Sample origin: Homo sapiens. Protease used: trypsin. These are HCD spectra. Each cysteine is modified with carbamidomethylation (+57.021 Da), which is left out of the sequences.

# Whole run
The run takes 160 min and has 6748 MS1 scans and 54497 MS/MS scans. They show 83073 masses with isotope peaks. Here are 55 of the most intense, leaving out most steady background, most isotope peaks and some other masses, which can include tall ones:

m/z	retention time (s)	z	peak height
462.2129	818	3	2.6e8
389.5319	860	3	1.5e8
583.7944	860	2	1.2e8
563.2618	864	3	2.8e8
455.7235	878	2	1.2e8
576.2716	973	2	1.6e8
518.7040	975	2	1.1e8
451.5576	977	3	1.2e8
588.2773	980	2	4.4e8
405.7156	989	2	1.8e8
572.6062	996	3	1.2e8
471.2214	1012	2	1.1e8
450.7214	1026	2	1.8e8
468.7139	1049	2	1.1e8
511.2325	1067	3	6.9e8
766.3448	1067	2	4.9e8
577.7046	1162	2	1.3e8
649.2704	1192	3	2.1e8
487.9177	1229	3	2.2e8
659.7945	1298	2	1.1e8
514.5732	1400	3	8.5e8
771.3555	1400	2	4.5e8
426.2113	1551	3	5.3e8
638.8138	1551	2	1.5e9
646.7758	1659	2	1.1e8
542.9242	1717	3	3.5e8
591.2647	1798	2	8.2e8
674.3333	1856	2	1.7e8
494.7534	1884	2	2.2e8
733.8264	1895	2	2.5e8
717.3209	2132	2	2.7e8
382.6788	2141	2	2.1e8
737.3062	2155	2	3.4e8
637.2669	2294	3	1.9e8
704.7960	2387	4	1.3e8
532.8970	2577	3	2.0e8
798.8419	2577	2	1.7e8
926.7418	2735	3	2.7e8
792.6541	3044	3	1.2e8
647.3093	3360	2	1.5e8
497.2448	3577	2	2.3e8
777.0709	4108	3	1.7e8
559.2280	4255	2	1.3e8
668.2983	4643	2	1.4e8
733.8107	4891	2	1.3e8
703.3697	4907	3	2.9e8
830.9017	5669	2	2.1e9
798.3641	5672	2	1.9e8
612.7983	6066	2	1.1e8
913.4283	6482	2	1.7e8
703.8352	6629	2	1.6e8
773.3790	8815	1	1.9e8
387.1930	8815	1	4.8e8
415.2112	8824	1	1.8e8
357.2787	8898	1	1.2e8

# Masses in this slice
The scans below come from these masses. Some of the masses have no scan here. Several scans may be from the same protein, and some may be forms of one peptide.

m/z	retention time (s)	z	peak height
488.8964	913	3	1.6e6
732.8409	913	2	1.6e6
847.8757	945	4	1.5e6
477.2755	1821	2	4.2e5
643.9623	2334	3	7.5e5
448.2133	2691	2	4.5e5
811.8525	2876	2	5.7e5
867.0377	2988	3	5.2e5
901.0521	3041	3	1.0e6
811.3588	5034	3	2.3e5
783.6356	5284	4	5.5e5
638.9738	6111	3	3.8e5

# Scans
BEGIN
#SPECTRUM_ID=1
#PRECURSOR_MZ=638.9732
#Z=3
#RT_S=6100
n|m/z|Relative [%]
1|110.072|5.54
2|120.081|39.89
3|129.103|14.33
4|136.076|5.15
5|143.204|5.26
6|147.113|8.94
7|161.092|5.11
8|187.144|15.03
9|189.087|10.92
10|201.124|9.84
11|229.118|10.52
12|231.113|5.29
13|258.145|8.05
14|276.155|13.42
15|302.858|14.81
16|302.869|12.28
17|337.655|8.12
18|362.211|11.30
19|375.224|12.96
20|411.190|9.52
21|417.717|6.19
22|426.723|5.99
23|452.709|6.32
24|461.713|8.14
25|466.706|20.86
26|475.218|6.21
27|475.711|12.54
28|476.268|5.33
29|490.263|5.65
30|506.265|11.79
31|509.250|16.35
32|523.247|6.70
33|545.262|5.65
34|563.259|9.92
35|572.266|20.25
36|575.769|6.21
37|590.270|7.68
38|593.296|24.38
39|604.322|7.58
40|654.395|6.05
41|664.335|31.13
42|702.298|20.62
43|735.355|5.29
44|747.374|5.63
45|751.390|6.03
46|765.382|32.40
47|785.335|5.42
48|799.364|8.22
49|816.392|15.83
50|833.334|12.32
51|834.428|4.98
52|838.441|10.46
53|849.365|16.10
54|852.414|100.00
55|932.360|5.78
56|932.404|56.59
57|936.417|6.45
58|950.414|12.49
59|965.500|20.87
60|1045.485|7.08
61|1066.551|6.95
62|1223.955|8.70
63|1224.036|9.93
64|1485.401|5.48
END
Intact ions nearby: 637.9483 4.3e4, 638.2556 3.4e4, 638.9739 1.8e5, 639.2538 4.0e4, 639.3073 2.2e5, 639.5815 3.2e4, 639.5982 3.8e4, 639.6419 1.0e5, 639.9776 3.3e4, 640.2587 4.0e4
Plausible peptides:
#1 VNT(ph)HGIFTISTASMVEK: firm
From: Heat shock protein 105 kDa (HSPH1, Q92598)
Assigned peaks: y8 852.41, b8-H2O 932.40, imm(F) 120.08, y7 765.38, y6 664.34, y5 593.30, y9 965.50, b8-H2O++ 466.71, b6 702.30, b7 849.37, y1-H2O 129.10, y2 276.16, y3 375.22, b8++ 475.71, b8 950.41, y4 506.27, internal ST 189.09, internal VE 229.12, internal IS 201.12, y1 147.11, y2-H2O 258.15, b6-H3PO4 604.32, b9-H2O 1045.49, y10 1066.55, b9-H2O++ 523.25, b10++ 575.77, b7-H3PO4 751.39, b8-H3PO4++ 426.72, y7-H2O 747.37, imm(H) 110.07, internal ST-CO 161.09

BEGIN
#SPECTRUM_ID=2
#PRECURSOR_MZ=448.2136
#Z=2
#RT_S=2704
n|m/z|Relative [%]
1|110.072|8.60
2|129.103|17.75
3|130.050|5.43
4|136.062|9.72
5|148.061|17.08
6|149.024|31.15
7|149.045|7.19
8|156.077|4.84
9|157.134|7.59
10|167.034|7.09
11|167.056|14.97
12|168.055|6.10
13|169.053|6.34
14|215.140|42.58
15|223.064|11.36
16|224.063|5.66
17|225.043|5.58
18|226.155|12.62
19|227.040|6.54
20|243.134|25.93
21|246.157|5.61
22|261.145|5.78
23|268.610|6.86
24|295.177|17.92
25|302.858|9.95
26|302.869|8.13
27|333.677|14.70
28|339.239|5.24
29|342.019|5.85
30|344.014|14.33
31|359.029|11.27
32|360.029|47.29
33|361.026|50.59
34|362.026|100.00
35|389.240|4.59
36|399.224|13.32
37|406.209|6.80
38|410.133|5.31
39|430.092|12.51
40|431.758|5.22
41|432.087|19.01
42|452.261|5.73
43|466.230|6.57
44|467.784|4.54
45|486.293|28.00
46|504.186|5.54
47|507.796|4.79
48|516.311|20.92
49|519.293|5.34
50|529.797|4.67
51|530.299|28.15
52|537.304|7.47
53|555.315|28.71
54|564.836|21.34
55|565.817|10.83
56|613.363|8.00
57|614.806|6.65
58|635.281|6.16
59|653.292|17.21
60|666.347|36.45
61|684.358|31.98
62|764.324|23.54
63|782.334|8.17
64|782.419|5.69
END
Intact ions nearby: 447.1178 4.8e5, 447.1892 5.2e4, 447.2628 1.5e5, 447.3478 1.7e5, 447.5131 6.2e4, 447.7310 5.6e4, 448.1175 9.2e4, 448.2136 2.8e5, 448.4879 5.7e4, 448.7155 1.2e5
Plausible peptides:
#1 IES(ph)PKLE: firm
From: Heat shock protein 105 kDa (HSPH1, Q92598) (or a close relative)
Assigned peaks: a2 215.14, y6-H3PO4 684.36, y5-H3PO4 555.32, y4 486.29, b2 243.13, y6-H2O 764.32, y5 653.29, y1 148.06, p-H3PO4++ 399.22, y6 782.33, b5-H3PO4 537.30, b5 635.28, y2 261.15, y1-H2O 130.05, b3 410.13, internal PKL 339.24, y3 389.24

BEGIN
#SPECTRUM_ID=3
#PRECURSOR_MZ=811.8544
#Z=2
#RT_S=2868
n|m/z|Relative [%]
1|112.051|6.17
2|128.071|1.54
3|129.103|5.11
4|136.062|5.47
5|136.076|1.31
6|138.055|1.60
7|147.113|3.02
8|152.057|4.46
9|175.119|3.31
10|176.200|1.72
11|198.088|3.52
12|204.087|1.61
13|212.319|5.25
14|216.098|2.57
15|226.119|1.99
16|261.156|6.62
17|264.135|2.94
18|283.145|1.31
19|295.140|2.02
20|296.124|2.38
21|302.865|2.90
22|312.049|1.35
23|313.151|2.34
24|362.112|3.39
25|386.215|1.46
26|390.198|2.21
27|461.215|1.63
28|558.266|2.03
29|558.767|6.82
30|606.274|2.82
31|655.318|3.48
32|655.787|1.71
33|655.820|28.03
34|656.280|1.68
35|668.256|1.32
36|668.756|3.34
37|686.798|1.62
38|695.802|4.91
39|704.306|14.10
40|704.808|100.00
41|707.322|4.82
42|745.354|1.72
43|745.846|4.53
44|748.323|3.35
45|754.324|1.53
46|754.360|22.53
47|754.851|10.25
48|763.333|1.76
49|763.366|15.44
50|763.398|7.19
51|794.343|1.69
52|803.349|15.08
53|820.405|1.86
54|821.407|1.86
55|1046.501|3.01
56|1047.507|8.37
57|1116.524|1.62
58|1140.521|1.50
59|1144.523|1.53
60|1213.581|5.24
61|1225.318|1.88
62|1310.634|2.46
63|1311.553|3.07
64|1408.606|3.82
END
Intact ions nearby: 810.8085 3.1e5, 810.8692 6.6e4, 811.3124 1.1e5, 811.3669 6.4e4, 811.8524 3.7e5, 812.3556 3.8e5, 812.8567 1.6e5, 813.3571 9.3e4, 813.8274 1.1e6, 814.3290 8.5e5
Plausible peptides:
#1 QSPPS(ph)PELTSEENK: firm
From: Heat shock protein 105 kDa (HSPH1, Q92598)
Assigned peaks: y12++ 704.31, y2 261.16, y1-H2O 129.10, y6 707.32, b2-H2O 198.09, y12-H3PO4++ 655.32, internal PPS(ph) 362.11, y1 147.11, y9 1046.50, y5 606.27, b2 216.10, b3-NH3 296.12, b3 313.15, y3 390.20, y10-H3PO4++ 558.27, b3-H2O 295.14, y7 iso1 821.41, y7 820.41, y11++ 655.79

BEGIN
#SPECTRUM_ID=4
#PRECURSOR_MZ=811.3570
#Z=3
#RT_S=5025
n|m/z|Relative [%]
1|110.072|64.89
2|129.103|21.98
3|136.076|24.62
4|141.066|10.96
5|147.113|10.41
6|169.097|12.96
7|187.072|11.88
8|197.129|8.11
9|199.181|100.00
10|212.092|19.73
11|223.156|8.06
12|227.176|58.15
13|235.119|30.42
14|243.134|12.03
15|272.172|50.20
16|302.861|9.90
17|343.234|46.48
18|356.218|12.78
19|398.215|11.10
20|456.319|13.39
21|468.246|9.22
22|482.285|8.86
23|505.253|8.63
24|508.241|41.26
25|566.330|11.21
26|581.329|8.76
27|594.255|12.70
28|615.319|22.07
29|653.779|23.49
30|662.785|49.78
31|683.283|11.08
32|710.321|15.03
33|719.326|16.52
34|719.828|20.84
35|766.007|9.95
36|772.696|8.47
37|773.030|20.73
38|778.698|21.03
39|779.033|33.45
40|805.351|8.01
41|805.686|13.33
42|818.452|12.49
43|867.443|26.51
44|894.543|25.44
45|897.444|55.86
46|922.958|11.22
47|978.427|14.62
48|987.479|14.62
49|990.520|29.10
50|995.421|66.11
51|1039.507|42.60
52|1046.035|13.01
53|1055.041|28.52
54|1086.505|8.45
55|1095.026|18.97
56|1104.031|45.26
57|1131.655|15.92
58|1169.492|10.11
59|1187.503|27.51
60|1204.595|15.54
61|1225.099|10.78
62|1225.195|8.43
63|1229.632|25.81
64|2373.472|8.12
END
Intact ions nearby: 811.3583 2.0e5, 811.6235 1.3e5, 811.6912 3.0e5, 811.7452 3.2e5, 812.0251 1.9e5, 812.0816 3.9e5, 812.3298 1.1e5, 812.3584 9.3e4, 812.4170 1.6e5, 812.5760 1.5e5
Plausible peptides:
#1 HPAEEPEYAYHIPSSLDGS(ph)PR: fair
From: Adhesion G protein-coupled receptor A1 (ADGRA1, Q86SQ6), if the peptide is right
Assigned peaks: y9 995.42, imm(H) 110.07, y9-H3PO4 897.44, y2 272.17, b11++ 662.79, p-H3PO4+++ iso1 779.03, b2 235.12, b10 1187.50, imm(Y) 136.08, b11-H2O++ 653.78, p-H3PO4+++ 778.70, b12++ iso1 719.83, b12++ 719.33, b12-H2O++ 710.32, p-NH3+++ 805.69, b10++ 594.26, y4-H3PO4 398.22, b10-H2O 1169.49, p-H2O+++ 805.35

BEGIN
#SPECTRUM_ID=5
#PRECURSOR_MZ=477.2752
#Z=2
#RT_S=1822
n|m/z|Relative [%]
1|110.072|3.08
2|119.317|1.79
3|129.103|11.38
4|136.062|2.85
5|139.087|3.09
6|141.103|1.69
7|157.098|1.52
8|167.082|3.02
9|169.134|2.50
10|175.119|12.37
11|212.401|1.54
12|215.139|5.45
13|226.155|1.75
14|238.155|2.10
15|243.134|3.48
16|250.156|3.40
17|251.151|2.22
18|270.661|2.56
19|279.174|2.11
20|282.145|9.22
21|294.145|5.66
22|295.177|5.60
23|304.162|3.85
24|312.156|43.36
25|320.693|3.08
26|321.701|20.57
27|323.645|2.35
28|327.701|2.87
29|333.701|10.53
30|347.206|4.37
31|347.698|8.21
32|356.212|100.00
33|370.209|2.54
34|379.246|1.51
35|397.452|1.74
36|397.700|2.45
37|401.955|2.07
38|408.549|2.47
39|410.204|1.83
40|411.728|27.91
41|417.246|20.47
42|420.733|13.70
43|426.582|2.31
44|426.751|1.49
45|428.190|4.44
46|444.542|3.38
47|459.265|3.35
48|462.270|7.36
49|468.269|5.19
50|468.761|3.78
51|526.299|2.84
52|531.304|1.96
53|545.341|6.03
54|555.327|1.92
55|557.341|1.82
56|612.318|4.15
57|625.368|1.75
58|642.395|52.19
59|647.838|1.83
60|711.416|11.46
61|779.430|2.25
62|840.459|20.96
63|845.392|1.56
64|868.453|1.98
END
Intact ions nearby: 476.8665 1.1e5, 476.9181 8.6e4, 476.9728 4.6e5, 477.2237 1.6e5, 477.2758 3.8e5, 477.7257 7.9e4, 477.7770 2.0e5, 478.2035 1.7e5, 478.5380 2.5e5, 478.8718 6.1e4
Relative to scan 2, the neutral mass is about 58.12 Da heavier. The peaks in common include scan 2's b2. Moved by the same mass: scan 2's y5 to 711.42 (y6 here), y6 to 840.46 (y7 here).
Plausible peptides:
#1 IES(-h2o)PKLER: good
From: Heat shock protein 105 kDa (HSPH1, Q92598)
Assigned peaks: y6++ 356.21, y5 642.40, b3 312.16, y7-H2O++ 411.73, y7 840.46, y5++ 321.70, y3 417.25, y7++ 420.73, y1 175.12, y6 711.42, y6-NH3++ 347.70, y4 545.34, b3-H2O 294.15, internal S(-h2o)PK 295.18, a2 215.14, p-H2O++ 468.27, y6-H2O++ 347.21, y2 304.16, p-NH3++ 468.76, b2 243.13, internal S(-h2o)P-CO 139.09, internal S(-h2o)P 167.08, b7 779.43, internal PK 226.16, y5-NH3 625.37

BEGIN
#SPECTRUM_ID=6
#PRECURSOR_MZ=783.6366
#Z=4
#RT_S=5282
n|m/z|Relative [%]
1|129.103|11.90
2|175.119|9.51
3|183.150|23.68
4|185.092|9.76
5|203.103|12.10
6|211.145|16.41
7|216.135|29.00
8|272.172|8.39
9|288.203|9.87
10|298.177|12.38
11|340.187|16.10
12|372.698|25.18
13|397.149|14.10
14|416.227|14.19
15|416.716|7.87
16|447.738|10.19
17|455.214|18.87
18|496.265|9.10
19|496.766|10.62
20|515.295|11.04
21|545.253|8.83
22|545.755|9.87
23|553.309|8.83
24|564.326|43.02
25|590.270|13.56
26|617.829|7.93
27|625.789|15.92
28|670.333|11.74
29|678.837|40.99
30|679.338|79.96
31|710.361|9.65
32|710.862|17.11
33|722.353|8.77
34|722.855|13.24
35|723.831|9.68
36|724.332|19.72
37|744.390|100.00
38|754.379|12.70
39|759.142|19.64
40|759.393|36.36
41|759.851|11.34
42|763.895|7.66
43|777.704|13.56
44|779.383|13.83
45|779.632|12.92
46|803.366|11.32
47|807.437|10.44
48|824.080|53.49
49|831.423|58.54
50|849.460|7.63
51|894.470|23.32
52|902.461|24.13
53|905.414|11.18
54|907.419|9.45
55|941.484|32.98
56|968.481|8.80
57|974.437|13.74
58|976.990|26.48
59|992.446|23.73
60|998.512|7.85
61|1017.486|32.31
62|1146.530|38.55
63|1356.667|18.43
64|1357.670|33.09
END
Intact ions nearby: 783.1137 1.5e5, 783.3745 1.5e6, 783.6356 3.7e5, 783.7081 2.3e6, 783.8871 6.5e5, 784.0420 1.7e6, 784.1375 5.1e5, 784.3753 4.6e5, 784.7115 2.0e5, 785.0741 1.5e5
Plausible peptides:
#1 GIRPGT(ph)PPAHDAPGASVLQNEHSFQAQLR: good
From: Adhesion G protein-coupled receptor A1 (ADGRA1, Q86SQ6)
Assigned peaks: y11++ 679.34, y23+++ 824.08, b6-H3PO4 564.33, p-H3PO4++++ iso1 759.39, y11 1357.67, y17++ 941.48, p-H3PO4++++ 759.14, b12++ 625.79, y7-H2O++ 416.23, p-NH3++++ 779.38, b11++ 590.27, p-NH3++++ iso1 779.63, y11-H2O++ 670.33, y2 288.20, y1 175.12, y18-NH3++ 968.48, y7-NH3++ 416.72, y7 849.46

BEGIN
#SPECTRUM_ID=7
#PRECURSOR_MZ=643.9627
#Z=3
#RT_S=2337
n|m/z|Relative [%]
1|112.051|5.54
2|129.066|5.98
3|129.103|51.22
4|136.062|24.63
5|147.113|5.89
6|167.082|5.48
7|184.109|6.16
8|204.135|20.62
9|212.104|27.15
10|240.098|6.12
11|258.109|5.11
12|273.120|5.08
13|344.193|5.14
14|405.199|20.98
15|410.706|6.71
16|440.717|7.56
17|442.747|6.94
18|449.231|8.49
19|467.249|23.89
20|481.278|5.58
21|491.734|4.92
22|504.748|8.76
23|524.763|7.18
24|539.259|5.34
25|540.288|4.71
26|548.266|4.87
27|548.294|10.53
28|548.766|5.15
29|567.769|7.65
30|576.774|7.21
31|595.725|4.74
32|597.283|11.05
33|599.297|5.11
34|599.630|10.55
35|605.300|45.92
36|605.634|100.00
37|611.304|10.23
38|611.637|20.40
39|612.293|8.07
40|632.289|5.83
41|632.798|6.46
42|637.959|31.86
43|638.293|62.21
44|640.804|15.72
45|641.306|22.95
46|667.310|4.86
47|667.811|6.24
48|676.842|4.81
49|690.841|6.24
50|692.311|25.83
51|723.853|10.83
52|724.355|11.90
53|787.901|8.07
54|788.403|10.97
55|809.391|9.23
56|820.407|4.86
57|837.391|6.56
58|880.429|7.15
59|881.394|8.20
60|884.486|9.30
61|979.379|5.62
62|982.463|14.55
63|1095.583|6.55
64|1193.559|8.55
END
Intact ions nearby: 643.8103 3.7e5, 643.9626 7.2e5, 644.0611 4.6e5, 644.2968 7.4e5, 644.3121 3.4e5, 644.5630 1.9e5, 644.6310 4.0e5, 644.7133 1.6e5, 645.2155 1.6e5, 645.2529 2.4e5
Plausible peptides:
#1 EQKLS(ph)TDDLKTEEEGK: good
#2 EQKLST(ph)DDLKTEEEGK: speculative
The peaks do not settle the modification site.
From: Sodium channel regulatory subunit beta-2 (SCN2B, O60939)
Assigned peaks for the first candidate: p-NH3+++ 638.29, y1-H2O 129.10, p-H2O+++ 637.96, y6 692.31, y8++ 467.25, y2 204.14, p-H3PO4+++ iso1 611.64, y13-H3PO4++ iso1 724.36, y14-H3PO4++ iso1 788.40, y13-H3PO4++ 723.85, p-H3PO4+++ 611.30, y14-H3PO4++ 787.90, y9++ 524.76, y7++ 410.71, y11++ 632.80, y12-H3PO4++ iso1 667.81, b2-H2O 240.10, y1 147.11, b8-H2O 979.38, b4-H2O 481.28, b2 258.11, y7 820.41, y12-H3PO4++ 667.31

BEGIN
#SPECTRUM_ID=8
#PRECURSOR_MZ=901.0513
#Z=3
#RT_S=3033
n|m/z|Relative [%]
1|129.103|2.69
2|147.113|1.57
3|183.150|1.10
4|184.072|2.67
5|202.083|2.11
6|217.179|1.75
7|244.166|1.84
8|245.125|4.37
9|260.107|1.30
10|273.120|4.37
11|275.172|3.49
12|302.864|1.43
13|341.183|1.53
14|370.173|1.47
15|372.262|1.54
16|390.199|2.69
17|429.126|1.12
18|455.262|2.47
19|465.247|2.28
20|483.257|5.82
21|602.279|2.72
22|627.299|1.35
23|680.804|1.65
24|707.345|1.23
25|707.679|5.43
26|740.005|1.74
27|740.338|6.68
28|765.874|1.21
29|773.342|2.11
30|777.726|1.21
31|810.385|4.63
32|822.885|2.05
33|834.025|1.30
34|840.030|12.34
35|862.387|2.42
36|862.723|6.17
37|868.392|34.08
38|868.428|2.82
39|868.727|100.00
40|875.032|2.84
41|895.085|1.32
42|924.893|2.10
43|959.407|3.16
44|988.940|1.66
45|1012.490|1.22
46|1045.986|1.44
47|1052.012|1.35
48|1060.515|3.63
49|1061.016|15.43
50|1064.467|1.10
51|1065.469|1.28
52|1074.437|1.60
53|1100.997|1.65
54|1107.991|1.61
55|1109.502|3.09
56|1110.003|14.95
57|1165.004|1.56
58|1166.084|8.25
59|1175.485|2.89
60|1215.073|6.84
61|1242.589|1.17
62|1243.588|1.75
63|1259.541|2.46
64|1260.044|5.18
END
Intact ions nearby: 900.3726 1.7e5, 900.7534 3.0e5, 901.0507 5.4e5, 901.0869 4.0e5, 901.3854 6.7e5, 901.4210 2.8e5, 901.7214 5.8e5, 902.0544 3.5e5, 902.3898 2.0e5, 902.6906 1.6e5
Plausible peptides:
#1 LS(ph)TDDLKTEEEGKTDGEGNPDDGAK: tentative
#2 LST(ph)DDLKTEEEGKTDGEGNPDDGAK: speculative
The peaks do not settle the modification site.
From: Sodium channel regulatory subunit beta-2 (SCN2B, O60939)
Assigned peaks for the first candidate: p-H3PO4+++ iso1 868.73, p-H3PO4+++ 868.39, y3 275.17, y10 959.41, y12 1175.49, y6 602.28, y4 390.20, y1-H2O 129.10, y8 773.34, y18++ 924.89, b15-H3PO4++ 822.89, y19++ 988.94, y14++ 680.80, y11 1074.44, y1 147.11, b22-H3PO4++ 1165.00, b6-H3PO4 627.30

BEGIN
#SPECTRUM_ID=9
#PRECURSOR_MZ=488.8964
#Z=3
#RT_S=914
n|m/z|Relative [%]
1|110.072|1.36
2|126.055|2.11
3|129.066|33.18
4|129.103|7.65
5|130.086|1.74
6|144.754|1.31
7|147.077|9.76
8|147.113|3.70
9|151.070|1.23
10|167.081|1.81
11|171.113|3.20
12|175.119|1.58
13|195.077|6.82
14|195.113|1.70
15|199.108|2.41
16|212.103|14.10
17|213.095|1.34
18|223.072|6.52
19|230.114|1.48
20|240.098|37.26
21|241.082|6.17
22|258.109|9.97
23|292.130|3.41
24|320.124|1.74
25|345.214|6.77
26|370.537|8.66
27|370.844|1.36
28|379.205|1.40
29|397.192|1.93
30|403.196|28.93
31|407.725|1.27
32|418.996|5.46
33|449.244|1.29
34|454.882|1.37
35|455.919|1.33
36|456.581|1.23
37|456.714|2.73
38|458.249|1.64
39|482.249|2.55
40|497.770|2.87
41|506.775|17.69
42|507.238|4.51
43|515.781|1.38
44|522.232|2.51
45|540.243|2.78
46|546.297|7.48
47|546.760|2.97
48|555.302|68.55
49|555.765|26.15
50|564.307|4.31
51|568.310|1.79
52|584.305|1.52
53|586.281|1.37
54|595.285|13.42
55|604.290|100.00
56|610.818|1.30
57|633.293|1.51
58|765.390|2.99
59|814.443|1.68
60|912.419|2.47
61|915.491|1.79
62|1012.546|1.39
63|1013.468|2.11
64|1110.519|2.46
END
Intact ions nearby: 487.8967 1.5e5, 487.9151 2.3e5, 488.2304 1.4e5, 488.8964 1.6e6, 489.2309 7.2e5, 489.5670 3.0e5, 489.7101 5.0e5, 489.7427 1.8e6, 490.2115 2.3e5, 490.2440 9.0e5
Plausible peptides:
#1 EQPPTSGKQS(ph)PTK: good
#2 EQPPTS(ph)GKQSPTK: speculative
The peaks do not settle the modification site.
From: Nitric oxide synthase 1 (NOS1, P29475)
Assigned peaks for the first candidate: y11++ 604.29, y11-H3PO4++ 555.30, b2-H2O 240.10, y11+++ 403.20, y10++ 555.77, y10-H3PO4++ 506.78, y11-H2O++ 595.29, b2 258.11, y1-H2O 129.10, y3 345.21, b2-NH3 241.08, y9++ 507.24, y1 147.11, internal PT-CO 171.11, y10-H2O++ 546.76, y8++ 456.71, y8 912.42, y10 1110.52, internal PT 199.11, y9 1013.47, y9-H3PO4 915.49, internal PPTSGK 568.31, y1-NH3 130.09, internal PP 195.11, y8-H3PO4 814.44, y9-H3PO4++ 458.25, a2 230.11, y10-H3PO4 1012.55, y10+++ 370.84, y8-H3PO4++ 407.73

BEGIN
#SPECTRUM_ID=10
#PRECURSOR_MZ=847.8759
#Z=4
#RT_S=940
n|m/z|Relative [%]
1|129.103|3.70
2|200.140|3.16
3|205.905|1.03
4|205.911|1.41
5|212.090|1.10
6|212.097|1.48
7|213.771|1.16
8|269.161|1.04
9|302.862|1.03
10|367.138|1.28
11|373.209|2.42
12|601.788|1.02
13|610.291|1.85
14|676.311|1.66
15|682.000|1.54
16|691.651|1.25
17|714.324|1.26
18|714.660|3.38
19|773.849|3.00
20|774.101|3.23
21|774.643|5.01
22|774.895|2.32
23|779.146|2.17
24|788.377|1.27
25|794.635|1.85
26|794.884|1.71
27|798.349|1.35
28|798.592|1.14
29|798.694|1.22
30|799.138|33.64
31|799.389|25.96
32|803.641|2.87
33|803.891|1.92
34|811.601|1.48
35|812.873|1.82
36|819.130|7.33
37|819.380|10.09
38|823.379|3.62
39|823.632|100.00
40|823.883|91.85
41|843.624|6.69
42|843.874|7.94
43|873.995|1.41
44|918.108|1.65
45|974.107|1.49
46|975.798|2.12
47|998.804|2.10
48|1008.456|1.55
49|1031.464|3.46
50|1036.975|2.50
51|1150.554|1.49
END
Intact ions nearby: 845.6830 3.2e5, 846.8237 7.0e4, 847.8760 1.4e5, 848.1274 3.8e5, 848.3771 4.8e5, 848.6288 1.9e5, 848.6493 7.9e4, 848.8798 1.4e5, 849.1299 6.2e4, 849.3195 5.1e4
Plausible peptides: no confident match

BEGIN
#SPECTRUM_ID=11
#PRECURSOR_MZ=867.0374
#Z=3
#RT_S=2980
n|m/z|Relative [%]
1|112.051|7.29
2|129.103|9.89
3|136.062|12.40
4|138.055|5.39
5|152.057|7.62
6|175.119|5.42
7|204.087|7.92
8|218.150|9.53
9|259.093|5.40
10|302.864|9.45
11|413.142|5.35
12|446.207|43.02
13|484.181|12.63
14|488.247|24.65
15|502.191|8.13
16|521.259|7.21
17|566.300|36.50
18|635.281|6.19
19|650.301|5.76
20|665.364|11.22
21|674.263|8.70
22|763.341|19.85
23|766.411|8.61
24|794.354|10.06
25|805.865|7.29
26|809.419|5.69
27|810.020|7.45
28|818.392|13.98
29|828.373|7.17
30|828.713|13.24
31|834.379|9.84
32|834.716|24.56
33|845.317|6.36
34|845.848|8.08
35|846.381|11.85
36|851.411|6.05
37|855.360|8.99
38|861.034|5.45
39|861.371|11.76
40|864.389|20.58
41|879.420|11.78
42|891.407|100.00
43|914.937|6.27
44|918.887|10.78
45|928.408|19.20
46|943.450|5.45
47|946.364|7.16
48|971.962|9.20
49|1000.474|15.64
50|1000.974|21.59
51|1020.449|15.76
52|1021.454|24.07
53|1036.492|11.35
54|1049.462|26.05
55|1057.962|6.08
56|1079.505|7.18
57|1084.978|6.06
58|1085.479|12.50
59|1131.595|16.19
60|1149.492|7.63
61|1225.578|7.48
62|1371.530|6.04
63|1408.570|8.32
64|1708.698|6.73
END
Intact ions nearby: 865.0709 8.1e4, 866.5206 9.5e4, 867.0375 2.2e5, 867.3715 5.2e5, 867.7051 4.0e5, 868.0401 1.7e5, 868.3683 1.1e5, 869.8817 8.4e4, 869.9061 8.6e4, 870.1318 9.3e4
Plausible peptides:
#1 GDGGGSAGGGAGGGSGGGAGS(ph)PPQAHLPSER: fair
#2 GDGGGSAGGGAGGGS(ph)GGGAGSPPQAHLPSER: speculative
The peaks do not settle the modification site.
From: Cadherin-22 (CDH22, Q9UJ99)
Assigned peaks for the first candidate: y10++ 566.30, y24++ 1049.46, y4 488.25, p-H3PO4+++ iso1 834.72, y24-H3PO4++ iso1 1000.97, y20++ 928.41, y10 1131.60, y24-H3PO4++ 1000.47, b7-H2O 484.18, y25++ iso1 1085.48, y20-H3PO4++ 879.42, p-H2O+++ iso1 861.37, p-H3PO4+++ 834.38, y23-H3PO4++ 971.96, b7 502.19, y26-H3PO4++ 1079.51, y21-H3PO4++ 914.94, y25++ 1084.98, p-H2O+++ 861.03, y22-H3PO4++ 943.45, y1 175.12, b6-H2O 413.14

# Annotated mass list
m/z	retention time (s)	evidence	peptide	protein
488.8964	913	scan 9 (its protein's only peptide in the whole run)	EQPPTSGKQS(ph)PTK (site uncertain)	NOS1 (rests on one peptide)
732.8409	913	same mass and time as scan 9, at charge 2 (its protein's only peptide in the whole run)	EQPPTSGKQS(ph)PTK (site uncertain)	NOS1 (rests on one peptide)
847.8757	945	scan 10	unlabelled	-
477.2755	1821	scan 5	IES(-h2o)PKLER	HSPH1
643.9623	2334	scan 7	EQKLS(ph)TDDLKTEEEGK (site uncertain)	SCN2B
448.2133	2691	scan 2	IES(ph)PKLE	HSPH1 (or a close relative)
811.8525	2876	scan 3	QSPPS(ph)PELTSEENK	HSPH1
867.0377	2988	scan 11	GDGGGSAGGGAGGGSGGGAGS(ph)PPQAHLPSER (site uncertain)	CDH22
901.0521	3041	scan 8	LS(ph)TDDLKTEEEGKTDGEGNPDDGAK (site uncertain)	SCN2B
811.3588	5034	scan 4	HPAEEPEYAYHIPSSLDGS(ph)PR (uncertain)	ADGRA1, if the peptide is right
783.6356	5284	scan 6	GIRPGT(ph)PPAHDAPGASVLQNEHSFQAQLR	ADGRA1
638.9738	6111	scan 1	VNT(ph)HGIFTISTASMVEK	HSPH1

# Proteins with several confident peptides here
- Scans 1, 2, 3 and 5: 4 peptides of Heat shock protein 105 kDa (HSPH1, Q92598). These scans cover residues 484-500, 553-566 and 807-814 of its 858 residues. 1 of the peptides could also come from a close relative.
- Scans 7 and 8: 2 peptides of Sodium channel regulatory subunit beta-2 (SCN2B, O60939). These scans cover residues 188-215 of its 215 residues.